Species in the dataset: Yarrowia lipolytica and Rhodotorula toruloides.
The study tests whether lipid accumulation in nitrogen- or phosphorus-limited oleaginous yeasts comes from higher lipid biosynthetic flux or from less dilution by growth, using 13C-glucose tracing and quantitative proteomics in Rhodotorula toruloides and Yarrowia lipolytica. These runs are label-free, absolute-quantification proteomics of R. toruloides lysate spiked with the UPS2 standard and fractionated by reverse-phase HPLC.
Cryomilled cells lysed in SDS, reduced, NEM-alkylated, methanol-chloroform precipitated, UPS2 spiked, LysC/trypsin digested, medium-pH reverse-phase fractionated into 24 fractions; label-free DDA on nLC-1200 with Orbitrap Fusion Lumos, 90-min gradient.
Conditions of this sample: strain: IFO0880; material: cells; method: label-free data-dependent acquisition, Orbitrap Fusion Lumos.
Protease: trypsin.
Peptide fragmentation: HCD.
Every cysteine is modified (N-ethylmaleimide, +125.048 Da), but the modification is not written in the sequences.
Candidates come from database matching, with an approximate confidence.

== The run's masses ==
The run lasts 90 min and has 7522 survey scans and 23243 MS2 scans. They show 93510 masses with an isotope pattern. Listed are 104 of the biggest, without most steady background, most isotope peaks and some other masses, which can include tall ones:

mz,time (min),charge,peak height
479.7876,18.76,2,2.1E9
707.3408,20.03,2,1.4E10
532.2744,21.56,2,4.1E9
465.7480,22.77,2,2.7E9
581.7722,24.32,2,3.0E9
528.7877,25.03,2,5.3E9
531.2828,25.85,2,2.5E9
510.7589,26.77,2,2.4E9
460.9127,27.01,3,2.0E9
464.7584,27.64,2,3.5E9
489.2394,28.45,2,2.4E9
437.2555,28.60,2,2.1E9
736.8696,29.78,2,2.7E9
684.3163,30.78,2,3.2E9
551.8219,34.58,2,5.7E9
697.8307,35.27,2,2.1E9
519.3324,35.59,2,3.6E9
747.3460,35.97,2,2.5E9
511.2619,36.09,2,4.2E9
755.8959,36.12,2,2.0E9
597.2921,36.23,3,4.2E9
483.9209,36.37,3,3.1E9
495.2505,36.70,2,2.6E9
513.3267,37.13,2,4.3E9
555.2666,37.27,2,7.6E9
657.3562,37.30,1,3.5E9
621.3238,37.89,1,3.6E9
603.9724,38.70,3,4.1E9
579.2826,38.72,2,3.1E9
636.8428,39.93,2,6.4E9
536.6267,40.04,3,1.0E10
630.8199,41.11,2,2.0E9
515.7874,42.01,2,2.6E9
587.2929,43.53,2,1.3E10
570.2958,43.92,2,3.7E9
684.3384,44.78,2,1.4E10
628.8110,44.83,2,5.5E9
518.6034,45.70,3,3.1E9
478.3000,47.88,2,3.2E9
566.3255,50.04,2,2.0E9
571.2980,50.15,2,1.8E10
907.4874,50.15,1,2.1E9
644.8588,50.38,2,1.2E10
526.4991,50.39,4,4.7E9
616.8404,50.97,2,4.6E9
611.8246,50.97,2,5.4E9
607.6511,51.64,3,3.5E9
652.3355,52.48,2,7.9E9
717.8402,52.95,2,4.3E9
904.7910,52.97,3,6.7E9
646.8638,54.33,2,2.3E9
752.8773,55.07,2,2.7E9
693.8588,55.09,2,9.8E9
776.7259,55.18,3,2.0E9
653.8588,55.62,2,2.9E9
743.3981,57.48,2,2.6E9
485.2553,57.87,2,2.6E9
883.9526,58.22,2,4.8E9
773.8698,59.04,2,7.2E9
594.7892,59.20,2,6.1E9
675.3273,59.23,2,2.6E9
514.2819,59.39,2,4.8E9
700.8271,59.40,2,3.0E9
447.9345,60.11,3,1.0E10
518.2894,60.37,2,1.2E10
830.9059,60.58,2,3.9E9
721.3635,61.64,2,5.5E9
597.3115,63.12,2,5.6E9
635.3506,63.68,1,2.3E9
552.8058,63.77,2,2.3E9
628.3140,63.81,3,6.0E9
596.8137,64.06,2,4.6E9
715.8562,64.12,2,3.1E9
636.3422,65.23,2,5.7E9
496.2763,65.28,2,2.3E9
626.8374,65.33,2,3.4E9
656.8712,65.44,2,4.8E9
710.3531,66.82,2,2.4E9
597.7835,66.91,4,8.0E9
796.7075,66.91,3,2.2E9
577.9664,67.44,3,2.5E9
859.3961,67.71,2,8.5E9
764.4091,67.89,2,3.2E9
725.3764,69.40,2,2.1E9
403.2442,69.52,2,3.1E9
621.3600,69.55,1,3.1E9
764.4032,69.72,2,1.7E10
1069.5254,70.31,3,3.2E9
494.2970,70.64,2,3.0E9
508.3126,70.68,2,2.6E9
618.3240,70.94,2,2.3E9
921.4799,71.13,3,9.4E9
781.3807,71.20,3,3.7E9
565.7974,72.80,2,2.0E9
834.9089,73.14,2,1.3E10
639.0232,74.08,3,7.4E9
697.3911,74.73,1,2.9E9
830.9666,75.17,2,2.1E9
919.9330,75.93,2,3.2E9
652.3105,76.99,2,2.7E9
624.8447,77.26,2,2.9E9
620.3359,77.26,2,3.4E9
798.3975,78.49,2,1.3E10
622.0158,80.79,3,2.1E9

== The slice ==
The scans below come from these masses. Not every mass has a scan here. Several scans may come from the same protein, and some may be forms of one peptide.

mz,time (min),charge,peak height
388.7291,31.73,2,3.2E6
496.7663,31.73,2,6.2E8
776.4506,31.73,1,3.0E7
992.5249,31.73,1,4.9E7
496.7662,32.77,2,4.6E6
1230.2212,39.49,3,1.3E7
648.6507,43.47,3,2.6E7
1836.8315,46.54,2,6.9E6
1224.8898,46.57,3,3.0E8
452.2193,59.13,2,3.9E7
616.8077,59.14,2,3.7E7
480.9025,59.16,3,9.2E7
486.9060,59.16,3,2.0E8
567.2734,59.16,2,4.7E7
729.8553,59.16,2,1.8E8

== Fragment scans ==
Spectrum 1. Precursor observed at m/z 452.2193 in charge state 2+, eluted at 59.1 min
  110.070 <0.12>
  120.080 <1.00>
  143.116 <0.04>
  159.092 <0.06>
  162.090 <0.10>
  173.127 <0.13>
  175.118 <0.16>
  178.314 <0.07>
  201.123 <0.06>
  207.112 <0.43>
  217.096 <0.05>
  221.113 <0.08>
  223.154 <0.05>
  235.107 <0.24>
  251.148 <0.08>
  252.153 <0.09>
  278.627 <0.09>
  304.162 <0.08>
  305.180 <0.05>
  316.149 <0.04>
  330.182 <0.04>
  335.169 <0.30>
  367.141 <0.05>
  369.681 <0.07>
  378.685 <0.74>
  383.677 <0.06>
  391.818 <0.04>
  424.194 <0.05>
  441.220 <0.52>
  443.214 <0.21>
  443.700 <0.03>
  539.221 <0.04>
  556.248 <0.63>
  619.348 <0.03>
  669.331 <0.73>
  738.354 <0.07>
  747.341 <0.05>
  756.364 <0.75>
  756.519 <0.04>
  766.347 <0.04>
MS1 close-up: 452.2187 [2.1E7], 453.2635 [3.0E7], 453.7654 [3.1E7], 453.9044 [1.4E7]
Call: FSLDHER (confidence 99%)
Peak assignments: 110.070 (immonium H) | 120.080 (immonium F) | 173.127 (SL-CO internal) | 175.118 (y1) | 201.123 (SL internal) | 207.112 (a2) | 217.096 (b2-H2O) | 235.107 (b2) | 278.627 (y4(2+)) | 304.162 (y2) | 316.149 (SLD internal) | 330.182 (b3-H2O) | 335.169 (y5(2+)) | 369.681 (y6-H2O(2+)) | 378.685 (y6(2+)) | 424.194 (y3-NH3) | 441.220 (y3) | 443.214 (p-H2O(2+)) | 539.221 (y4-NH3) | 556.248 (y4) | 669.331 (y5) | 738.354 (y6-H2O) | 756.364 (y6)

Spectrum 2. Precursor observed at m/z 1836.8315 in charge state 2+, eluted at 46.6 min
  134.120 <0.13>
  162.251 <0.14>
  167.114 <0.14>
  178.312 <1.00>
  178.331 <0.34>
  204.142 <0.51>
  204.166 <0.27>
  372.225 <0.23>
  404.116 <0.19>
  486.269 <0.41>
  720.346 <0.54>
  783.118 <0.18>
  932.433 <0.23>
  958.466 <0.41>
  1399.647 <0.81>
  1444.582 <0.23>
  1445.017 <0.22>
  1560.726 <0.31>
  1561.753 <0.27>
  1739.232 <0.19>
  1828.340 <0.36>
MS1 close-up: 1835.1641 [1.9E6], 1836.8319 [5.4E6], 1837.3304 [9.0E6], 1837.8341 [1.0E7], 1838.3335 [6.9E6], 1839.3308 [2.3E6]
Call: RTLDESNAAPAASDAPAMEVDTPSASANPDSSSSPQK (confidence 60%); alternatively something else (confidence 40%)
Peak assignments: 372.225 (y3) | 486.269 (b4) | 720.346 (y7) | 932.433 (y9) | 958.466 (b9) | 1399.647 (b14) | 1560.726 (y16) | 1828.340 (p-NH3(2+))

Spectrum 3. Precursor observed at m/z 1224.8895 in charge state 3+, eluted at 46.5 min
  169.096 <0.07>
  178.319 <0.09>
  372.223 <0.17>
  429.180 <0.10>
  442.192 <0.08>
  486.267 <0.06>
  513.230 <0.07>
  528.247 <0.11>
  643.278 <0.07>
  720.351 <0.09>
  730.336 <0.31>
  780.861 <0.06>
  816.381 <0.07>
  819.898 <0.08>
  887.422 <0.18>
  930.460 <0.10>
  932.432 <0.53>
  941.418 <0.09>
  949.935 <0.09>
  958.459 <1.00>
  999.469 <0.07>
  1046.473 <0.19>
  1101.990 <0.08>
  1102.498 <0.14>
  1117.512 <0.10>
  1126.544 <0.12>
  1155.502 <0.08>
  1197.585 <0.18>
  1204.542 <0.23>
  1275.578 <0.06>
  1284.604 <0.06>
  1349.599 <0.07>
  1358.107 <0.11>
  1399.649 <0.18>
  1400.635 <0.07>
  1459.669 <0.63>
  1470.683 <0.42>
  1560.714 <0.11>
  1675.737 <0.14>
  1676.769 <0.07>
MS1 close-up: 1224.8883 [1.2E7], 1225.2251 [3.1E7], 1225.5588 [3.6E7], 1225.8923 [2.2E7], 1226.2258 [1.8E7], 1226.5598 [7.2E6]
Call: RTLDESNAAPAASDAPAMEVDTPSASANPDSSSSPQK (confidence 99%)
Peak assignments: 169.096 (AP internal) | 372.223 (y3) | 429.180 (PAME internal) | 442.192 (PAASD internal) | 486.267 (b4) | 513.230 (PAASDA internal) | 528.247 (PAMEV internal) | 643.278 (PAMEVD internal) | 720.351 (y7) | 730.336 (y15(2+)) | 780.861 (y16(2+)) | 816.381 (b7) | 819.898 (b17(2+)) | 887.422 (b8) | 930.460 (a9) | 932.432 (y9) | 949.935 (b19(2+)) | 958.459 (b9) | 999.469 (b20(2+)) | 1046.473 (y10) | 1101.990 (y22(2+)) | 1102.498 (y22(2+) M+1) | 1117.512 (y11) | 1126.544 (b11) | 1197.585 (b12) | 1204.542 (y12) | 1275.578 (y13) | 1284.604 (b13) | 1349.599 (y28-NH3(2+)) | 1358.107 (y28(2+)) | 1399.649 (b14) | 1459.669 (y15) | 1470.683 (b15) | 1560.714 (y16) | 1675.737 (y17)

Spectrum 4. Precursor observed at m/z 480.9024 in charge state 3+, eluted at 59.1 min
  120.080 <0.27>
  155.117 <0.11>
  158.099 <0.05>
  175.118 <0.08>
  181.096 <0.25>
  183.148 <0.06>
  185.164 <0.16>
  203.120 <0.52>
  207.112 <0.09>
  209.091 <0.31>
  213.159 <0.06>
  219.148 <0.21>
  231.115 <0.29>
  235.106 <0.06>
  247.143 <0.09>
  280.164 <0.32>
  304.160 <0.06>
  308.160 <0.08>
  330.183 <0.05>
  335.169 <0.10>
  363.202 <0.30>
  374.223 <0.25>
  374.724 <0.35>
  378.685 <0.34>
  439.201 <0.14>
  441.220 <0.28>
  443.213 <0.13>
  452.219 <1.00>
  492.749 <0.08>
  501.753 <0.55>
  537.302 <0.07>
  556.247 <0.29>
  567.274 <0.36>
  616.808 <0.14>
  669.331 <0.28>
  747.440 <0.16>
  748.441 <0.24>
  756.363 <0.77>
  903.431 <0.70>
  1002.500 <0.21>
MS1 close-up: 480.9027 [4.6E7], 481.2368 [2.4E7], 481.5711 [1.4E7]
Compared with scan 1, the neutral mass is about 537.26 Da heavier. The two peak together, so the shorter may have broken off the longer in the ion source. Shared peaks include that scan's y1, y2, y3, y4, y5, y5(2+), y6 and y6(2+).
Call: [Glu->pyro-Glu]-EPVMVFSLDHER (confidence 75%); alternatively something else (confidence 25%)
Peak assignments: 120.080 (immonium F) | 175.118 (y1) | 181.096 (a2) | 203.120 (VM-CO internal) | 207.112 (FS-CO internal) | 209.091 (b2) | 219.148 (VF-CO internal) | 231.115 (VM internal) | 235.106 (FS internal) | 247.143 (VF internal) | 280.164 (a3) | 304.160 (y2) | 308.160 (b3) | 330.183 (VMV internal) | 335.169 (y5(2+)) | 378.685 (y6(2+)) | 439.201 (b4) | 441.220 (y3) | 443.213 (y7-H2O(2+)) | 452.219 (y7(2+)) | 492.749 (y8-H2O(2+)) | 501.753 (y8(2+)) | 556.247 (y4) | 567.274 (y9(2+)) | 616.808 (y10(2+)) | 669.331 (y5) | 756.363 (y6) | 903.431 (y7) | 1002.500 (y8)

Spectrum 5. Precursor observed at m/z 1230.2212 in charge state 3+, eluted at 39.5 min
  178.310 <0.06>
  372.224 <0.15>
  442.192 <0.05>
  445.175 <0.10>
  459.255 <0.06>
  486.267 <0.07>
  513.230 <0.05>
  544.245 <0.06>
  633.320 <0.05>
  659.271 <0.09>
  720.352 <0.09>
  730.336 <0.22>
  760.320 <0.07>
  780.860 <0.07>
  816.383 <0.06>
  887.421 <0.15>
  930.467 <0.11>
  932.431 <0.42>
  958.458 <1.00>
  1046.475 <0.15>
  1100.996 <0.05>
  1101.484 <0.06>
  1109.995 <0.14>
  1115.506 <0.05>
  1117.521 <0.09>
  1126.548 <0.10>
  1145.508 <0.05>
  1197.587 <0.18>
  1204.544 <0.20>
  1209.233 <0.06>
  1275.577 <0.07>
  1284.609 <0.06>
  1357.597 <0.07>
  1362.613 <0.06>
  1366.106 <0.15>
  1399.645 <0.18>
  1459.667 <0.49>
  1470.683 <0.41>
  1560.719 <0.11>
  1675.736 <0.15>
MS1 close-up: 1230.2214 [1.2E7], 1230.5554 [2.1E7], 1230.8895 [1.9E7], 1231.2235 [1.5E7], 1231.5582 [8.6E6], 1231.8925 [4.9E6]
Against scan 3, this peptide measures about 16.00 Da heavier. The peaks in common include scan 3's y11, y12, y13, y15, y15(2+), y16, y16(2+) and y17. Moved by the same mass, divided by the ion's charge: that scan's y22(2+) to 1109.995, y28(2+) to 1366.106.
Call: RTLDESNAAPAASDAPAM[Oxidation]EVDTPSASANPDSSSSPQK (confidence 99%)
Peak assignments: 372.224 (y3) | 442.192 (PAASD internal) | 445.175 (PAM[Oxidation]E internal) | 459.255 (y4) | 486.267 (b4) | 513.230 (PAASDA internal) | 544.245 (PAM[Oxidation]EV internal) | 633.320 (y6) | 659.271 (PAM[Oxidation]EVD internal) | 720.352 (y7) | 730.336 (y15(2+)) | 780.860 (y16(2+)) | 816.383 (b7) | 887.421 (b8) | 930.467 (a9) | 932.431 (y9) | 958.458 (b9) | 1046.475 (y10) | 1100.996 (y22-H2O(2+)) | 1101.484 (y22-NH3(2+)) | 1109.995 (y22(2+)) | 1115.506 (b22(2+)) | 1117.521 (y11) | 1126.548 (b11) | 1145.508 (y23(2+)) | 1197.587 (b12) | 1204.544 (y12) | 1275.577 (y13) | 1284.609 (b13) | 1357.597 (y28-NH3(2+)) | 1362.613 (y14) | 1366.106 (y28(2+)) | 1399.645 (b14) | 1459.667 (y15) | 1470.683 (b15) | 1560.719 (y16) | 1675.736 (y17)

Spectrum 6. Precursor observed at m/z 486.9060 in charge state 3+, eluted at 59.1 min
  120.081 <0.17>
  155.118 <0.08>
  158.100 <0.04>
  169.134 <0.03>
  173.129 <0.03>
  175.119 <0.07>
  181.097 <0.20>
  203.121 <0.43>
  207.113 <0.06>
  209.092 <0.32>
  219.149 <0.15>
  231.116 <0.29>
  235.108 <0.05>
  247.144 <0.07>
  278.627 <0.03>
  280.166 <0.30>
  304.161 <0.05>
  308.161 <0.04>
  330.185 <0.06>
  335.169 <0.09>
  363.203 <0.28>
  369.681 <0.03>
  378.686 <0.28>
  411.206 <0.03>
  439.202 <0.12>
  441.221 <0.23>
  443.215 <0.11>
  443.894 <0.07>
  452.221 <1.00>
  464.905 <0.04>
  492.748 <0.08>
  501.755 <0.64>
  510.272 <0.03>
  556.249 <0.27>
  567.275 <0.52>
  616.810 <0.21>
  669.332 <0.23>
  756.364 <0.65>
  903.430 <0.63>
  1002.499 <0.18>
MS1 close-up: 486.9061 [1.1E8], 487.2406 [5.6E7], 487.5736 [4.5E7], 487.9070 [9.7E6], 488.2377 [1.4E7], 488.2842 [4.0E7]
Compared with scan 1, the neutral mass is about 555.27 Da heavier. The two peak together, so the shorter may have broken off the longer in the ion source. The peaks in common include that scan's y2, y3, y4, y4(2+), y5, y5(2+), y6 and y6(2+).
Call: EPVMVFSLDHER (confidence 99%)
Peak assignments: 120.081 (immonium F) | 175.119 (y1) | 203.121 (VM-CO internal) | 207.113 (FS-CO internal) | 209.092 (b2-H2O) | 219.149 (VF-CO internal) | 231.116 (VM internal) | 235.108 (FS internal) | 247.144 (VF internal) | 278.627 (y4(2+)) | 304.161 (y2) | 308.161 (b3-H2O) | 330.185 (VMV internal) | 335.169 (y5(2+)) | 369.681 (y6-H2O(2+)) | 378.686 (y6(2+)) | 439.202 (b4-H2O) | 441.221 (y3) | 443.215 (y7-H2O(2+)) | 443.894 (y11(3+)) | 452.221 (y7(2+)) | 492.748 (y8-H2O(2+)) | 501.755 (y8(2+)) | 556.249 (y4) | 567.275 (y9(2+)) | 616.810 (y10(2+)) | 669.332 (y5) | 756.364 (y6) | 903.430 (y7) | 1002.499 (y8)

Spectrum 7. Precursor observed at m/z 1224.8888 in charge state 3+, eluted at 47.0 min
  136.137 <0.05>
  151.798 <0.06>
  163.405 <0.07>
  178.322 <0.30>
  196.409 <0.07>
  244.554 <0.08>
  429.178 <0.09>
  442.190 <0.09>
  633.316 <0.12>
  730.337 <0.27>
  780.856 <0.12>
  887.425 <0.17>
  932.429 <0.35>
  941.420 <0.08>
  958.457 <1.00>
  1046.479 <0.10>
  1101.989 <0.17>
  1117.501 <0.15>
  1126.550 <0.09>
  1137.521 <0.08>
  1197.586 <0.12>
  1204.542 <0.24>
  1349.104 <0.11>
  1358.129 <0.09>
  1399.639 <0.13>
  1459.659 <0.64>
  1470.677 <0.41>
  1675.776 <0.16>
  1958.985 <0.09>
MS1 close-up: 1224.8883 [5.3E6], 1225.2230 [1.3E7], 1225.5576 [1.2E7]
Same precursor as scan 3. The peaks in common include that scan's y9, y10, y11, y12, y15, y15(2+), y16(2+) and y22(2+).
Call: RTLDESNAAPAASDAPAMEVDTPSASANPDSSSSPQK (confidence 90%)
Peak assignments: 429.178 (PAME internal) | 442.190 (PAASD internal) | 633.316 (y6) | 730.337 (y15(2+)) | 780.856 (y16(2+)) | 887.425 (b8) | 932.429 (y9) | 941.420 (b9-NH3) | 958.457 (b9) | 1046.479 (y10) | 1101.989 (y22(2+)) | 1117.501 (y11) | 1126.550 (b11) | 1137.521 (y23(2+)) | 1197.586 (b12) | 1204.542 (y12) | 1349.104 (y28-H2O(2+)) | 1399.639 (b14) | 1459.659 (y15) | 1470.677 (b15)

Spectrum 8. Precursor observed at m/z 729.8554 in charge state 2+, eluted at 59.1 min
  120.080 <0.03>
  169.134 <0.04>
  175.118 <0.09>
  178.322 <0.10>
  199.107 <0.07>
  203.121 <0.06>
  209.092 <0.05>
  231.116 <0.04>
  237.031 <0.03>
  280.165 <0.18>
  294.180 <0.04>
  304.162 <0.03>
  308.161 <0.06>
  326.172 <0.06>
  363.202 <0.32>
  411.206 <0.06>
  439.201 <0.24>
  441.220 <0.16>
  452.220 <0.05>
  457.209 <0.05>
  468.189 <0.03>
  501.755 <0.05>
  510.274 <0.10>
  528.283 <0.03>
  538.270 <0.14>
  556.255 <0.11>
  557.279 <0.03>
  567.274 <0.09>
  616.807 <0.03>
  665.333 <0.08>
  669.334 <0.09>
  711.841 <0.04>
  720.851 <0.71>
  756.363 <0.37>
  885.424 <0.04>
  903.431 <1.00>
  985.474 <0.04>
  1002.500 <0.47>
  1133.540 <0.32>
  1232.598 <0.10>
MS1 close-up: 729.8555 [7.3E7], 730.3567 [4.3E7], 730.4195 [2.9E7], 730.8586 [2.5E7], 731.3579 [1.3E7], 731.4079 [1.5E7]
The same neutral mass as scan 6, at another charge and at about the same time. Shared peaks include scan 6's y5, y6, y7, y7(2+), y8, y8(2+), y9(2+) and y10(2+).
Call: EPVMVFSLDHER (confidence 99%)
Peak assignments: 120.080 (immonium F) | 175.118 (y1) | 199.107 (a2) | 203.121 (VM-CO internal) | 209.092 (b2-H2O) | 231.116 (VM internal) | 304.162 (y2) | 308.161 (b3-H2O) | 326.172 (b3) | 439.201 (b4-H2O) | 441.220 (y3) | 452.220 (y7(2+)) | 457.209 (b4) | 501.755 (y8(2+)) | 538.270 (b5-H2O) | 567.274 (y9(2+)) | 616.807 (y10(2+)) | 665.333 (y11(2+)) | 669.334 (y5) | 720.851 (p-H2O(2+)) | 756.363 (y6) | 885.424 (y7-H2O) | 903.431 (y7) | 985.474 (y8-NH3) | 1002.500 (y8) | 1133.540 (y9) | 1232.598 (y10)

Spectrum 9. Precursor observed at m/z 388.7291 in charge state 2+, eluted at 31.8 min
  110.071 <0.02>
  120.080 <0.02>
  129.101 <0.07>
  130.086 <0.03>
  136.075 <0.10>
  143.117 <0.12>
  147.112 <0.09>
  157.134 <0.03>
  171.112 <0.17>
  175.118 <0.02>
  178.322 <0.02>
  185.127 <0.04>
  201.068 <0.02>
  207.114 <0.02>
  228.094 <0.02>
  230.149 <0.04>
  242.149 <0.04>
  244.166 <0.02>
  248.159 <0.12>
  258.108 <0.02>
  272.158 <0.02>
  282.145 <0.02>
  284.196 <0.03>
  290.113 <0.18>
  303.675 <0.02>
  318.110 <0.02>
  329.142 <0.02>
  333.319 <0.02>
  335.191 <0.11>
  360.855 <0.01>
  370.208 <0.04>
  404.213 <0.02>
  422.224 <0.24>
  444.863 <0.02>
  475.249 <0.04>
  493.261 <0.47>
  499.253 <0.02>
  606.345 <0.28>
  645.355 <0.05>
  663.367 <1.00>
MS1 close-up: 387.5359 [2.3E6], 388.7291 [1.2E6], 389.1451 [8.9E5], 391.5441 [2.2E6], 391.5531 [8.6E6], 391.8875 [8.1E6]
Call: LGLASSTK (confidence 99%)
Peak assignments: 129.101 (y1-H2O) | 130.086 (y1-NH3) | 143.117 (a2) | 147.112 (y1) | 157.134 (LA-CO internal) | 171.112 (b2) | 185.127 (LA internal) | 230.149 (y2-H2O) | 242.149 (GLA internal) | 248.159 (y2) | 272.158 (LAS internal) | 284.196 (b3) | 303.675 (y6(2+)) | 335.191 (y3) | 404.213 (y4-H2O) | 422.224 (y4) | 475.249 (y5-H2O) | 493.261 (y5) | 606.345 (y6) | 645.355 (y7-H2O) | 663.367 (y7)

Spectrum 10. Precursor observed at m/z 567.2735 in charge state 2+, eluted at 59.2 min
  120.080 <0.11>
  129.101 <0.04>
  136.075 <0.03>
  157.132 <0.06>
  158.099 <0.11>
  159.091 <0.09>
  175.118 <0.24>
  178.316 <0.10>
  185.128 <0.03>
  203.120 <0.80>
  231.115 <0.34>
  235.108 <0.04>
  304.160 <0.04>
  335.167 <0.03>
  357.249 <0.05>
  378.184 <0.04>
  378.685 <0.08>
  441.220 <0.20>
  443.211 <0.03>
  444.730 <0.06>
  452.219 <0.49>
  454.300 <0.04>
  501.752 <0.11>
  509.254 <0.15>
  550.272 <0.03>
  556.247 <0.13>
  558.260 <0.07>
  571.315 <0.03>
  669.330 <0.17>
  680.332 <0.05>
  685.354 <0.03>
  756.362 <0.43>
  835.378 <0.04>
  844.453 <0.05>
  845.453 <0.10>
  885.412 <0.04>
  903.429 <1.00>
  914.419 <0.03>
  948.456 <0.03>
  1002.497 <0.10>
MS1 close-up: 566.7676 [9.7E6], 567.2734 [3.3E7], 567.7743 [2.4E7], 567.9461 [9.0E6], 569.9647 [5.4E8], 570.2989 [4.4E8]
Compared with scan 1, the neutral mass is about 230.11 Da heavier. The two peak together, so the shorter may have broken off the longer in the ion source. The peaks in common include scan 1's y1, y2, y3, y4, y5, y5(2+), y6 and y6(2+).
Call: MVFSLDHER (confidence 99%)
Peak assignments: 120.080 (immonium F) | 175.118 (y1) | 203.120 (a2) | 231.115 (b2) | 235.108 (FS internal) | 304.160 (y2) | 335.167 (y5(2+)) | 378.184 (b3) | 378.685 (y6(2+)) | 441.220 (y3) | 443.211 (y7-H2O(2+)) | 452.219 (y7(2+)) | 501.752 (y8(2+)) | 556.247 (y4) | 669.330 (y5) | 756.362 (y6) | 885.412 (y7-H2O) | 903.429 (y7) | 1002.497 (y8)

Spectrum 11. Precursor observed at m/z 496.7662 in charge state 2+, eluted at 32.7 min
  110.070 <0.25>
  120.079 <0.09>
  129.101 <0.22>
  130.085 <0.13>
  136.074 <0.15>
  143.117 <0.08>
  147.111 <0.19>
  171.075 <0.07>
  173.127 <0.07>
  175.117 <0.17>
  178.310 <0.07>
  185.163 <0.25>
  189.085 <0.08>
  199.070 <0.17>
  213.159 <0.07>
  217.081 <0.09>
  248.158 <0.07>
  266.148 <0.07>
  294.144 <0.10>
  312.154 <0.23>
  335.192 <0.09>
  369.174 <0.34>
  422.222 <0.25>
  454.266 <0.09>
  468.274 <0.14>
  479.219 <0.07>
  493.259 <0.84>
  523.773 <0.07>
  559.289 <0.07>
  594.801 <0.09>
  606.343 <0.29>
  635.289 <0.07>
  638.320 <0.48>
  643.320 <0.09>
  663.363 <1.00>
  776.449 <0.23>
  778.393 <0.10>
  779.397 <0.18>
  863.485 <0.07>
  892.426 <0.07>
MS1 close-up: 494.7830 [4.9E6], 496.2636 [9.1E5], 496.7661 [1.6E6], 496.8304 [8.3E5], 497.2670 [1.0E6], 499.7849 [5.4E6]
Compared with scan 9, this peptide measures about 216.07 Da heavier. Recurring here: scan 9's y1, y2, y3, y4, y5, y6 and y7.
Call: ESLGLASSTK (confidence 99%)
Peak assignments: 129.101 (y1-H2O) | 130.085 (y1-NH3) | 147.111 (y1) | 189.085 (a2) | 199.070 (b2-H2O) | 217.081 (b2) | 248.158 (y2) | 312.154 (b3-H2O) | 335.192 (y3) | 369.174 (b4-H2O) | 422.222 (y4) | 493.259 (y5) | 606.343 (y6) | 663.363 (y7) | 776.449 (y8) | 863.485 (y9)

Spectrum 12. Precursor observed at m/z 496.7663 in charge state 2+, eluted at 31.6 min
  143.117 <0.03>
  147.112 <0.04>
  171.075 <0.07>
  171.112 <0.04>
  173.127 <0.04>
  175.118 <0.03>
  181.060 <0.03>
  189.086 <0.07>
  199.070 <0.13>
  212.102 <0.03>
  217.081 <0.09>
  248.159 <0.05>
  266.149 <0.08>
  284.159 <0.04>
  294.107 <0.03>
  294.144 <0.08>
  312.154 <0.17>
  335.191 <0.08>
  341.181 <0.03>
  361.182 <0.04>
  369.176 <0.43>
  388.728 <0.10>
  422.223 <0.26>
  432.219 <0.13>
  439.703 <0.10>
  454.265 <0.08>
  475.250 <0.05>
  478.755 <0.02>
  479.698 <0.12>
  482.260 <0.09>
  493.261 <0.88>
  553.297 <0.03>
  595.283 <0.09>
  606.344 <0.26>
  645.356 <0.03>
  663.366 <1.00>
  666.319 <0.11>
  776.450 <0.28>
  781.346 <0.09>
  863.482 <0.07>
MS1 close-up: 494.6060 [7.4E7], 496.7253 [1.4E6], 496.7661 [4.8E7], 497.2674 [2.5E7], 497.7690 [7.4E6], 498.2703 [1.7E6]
The same precursor as scan 11. Shared peaks include that scan's y2, y3, y4, y5, y6, y7, y8 and y9.
Call: ESLGLASSTK (confidence 99%)
Peak assignments: 143.117 (LG-CO internal) | 147.112 (y1) | 171.112 (LG internal) | 189.086 (a2) | 199.070 (b2-H2O) | 217.081 (b2) | 248.159 (y2) | 312.154 (b3-H2O) | 335.191 (y3) | 369.176 (b4-H2O) | 388.728 (y8(2+)) | 422.223 (y4) | 475.250 (y5-H2O) | 482.260 (b5-H2O) | 493.261 (y5) | 553.297 (b6-H2O) | 606.344 (y6) | 645.356 (y7-H2O) | 663.366 (y7) | 776.450 (y8) | 863.482 (y9)

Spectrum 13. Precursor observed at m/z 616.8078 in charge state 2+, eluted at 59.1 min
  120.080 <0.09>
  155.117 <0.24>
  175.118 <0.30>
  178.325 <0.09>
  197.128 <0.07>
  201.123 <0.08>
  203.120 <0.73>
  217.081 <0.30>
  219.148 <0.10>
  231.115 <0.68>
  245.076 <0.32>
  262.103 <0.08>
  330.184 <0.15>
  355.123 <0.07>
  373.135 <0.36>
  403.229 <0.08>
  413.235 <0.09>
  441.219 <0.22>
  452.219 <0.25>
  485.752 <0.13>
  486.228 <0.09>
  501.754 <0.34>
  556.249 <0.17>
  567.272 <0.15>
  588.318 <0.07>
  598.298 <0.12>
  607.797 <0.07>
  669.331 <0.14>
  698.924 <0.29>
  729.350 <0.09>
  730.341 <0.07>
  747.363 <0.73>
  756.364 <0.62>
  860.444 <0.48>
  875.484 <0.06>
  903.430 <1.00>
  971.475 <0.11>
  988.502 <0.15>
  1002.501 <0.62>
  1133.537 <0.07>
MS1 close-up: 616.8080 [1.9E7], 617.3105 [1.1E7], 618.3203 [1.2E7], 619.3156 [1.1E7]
Compared with scan 10, this peptide measures about 99.07 Da heavier. The two peak together, so the shorter may have broken off the longer in the ion source. Recurring here: scan 10's y3, y4, y5, y6, y7, y7(2+), y8 and y8(2+). Moved by the same mass: scan 10's b2 to 330.184 (b3 here).
Call: VMVFSLDHER (confidence 99%)
Peak assignments: 120.080 (immonium F) | 175.118 (y1) | 201.123 (SL internal) | 203.120 (a2) | 231.115 (b2) | 330.184 (b3) | 441.219 (y3) | 452.219 (y7(2+)) | 501.754 (y8(2+)) | 556.249 (y4) | 567.272 (y9(2+)) | 607.797 (p-H2O(2+)) | 669.331 (y5) | 756.364 (y6) | 903.430 (y7) | 1002.501 (y8) | 1133.537 (y9)

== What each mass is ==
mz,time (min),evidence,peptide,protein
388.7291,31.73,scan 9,LGLASSTK,BY PROTMAP: gi|342320207|gb|EGU12149.1| putative Microtubule-associated protein [Rhodotorula glutinis ATCC 204091] (A0A0K3CMW8)
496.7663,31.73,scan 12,ESLGLASSTK,BY PROTMAP: gi|342320207|gb|EGU12149.1| putative Microtubule-associated protein [Rhodotorula glutinis ATCC 204091] (A0A0K3CMW8)
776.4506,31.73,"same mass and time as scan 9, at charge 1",LGLASSTK,BY PROTMAP: gi|342320207|gb|EGU12149.1| putative Microtubule-associated protein [Rhodotorula glutinis ATCC 204091] (A0A0K3CMW8)
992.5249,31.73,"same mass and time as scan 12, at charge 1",ESLGLASSTK,BY PROTMAP: gi|342320207|gb|EGU12149.1| putative Microtubule-associated protein [Rhodotorula glutinis ATCC 204091] (A0A0K3CMW8)
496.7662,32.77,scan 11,ESLGLASSTK,BY PROTMAP: gi|342320207|gb|EGU12149.1| putative Microtubule-associated protein [Rhodotorula glutinis ATCC 204091] (A0A0K3CMW8)
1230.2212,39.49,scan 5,RTLDESNAAPAASDAPAM[Oxidation]EVDTPSASANPDSSSSPQK,BY PROTMAP: gi|342320207|gb|EGU12149.1| putative Microtubule-associated protein [Rhodotorula glutinis ATCC 204091] (A0A0K3CMW8)
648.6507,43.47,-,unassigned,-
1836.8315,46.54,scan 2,RTLDESNAAPAASDAPAMEVDTPSASANPDSSSSPQK (uncertain),"BY PROTMAP: gi|342320207|gb|EGU12149.1| putative Microtubule-associated protein [Rhodotorula glutinis ATCC 204091] (A0A0K3CMW8), if the peptide is right"
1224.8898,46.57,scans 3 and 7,RTLDESNAAPAASDAPAMEVDTPSASANPDSSSSPQK,BY PROTMAP: gi|342320207|gb|EGU12149.1| putative Microtubule-associated protein [Rhodotorula glutinis ATCC 204091] (A0A0K3CMW8)
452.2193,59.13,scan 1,FSLDHER,RHTO0S01e15500g1_1 (A0A061AN42)
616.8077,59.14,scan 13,VMVFSLDHER,RHTO0S01e15500g1_1 (A0A061AN42)
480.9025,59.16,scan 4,[Glu->pyro-Glu]-EPVMVFSLDHER (uncertain),"RHTO0S01e15500g1_1 (A0A061AN42), if the peptide is right"
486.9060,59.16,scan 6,EPVMVFSLDHER,RHTO0S01e15500g1_1 (A0A061AN42)
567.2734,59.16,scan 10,MVFSLDHER,RHTO0S01e15500g1_1 (A0A061AN42)
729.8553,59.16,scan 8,EPVMVFSLDHER,RHTO0S01e15500g1_1 (A0A061AN42)

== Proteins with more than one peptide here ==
- Scans 1, 6, 8, 10 and 13: 4 peptides of RHTO0S01e15500g1_1 (RHTO0S_01e15500g, A0A061AN42). These scans cover residues 90-101 of its 150 residues. Scan 4 may belong here too.
- Scans 3, 5, 7, 9, 11 and 12: 3 peptides of BY PROTMAP: gi|342320207|gb|EGU12149.1| putative Microtubule-associated protein [Rhodotorula glutinis ATCC 204091] (FGENESH: predicted gene_11.157, A0A0K3CMW8). These scans cover residues 7-43 and 122-131 of its 1114 residues. Scan 2 may belong here too.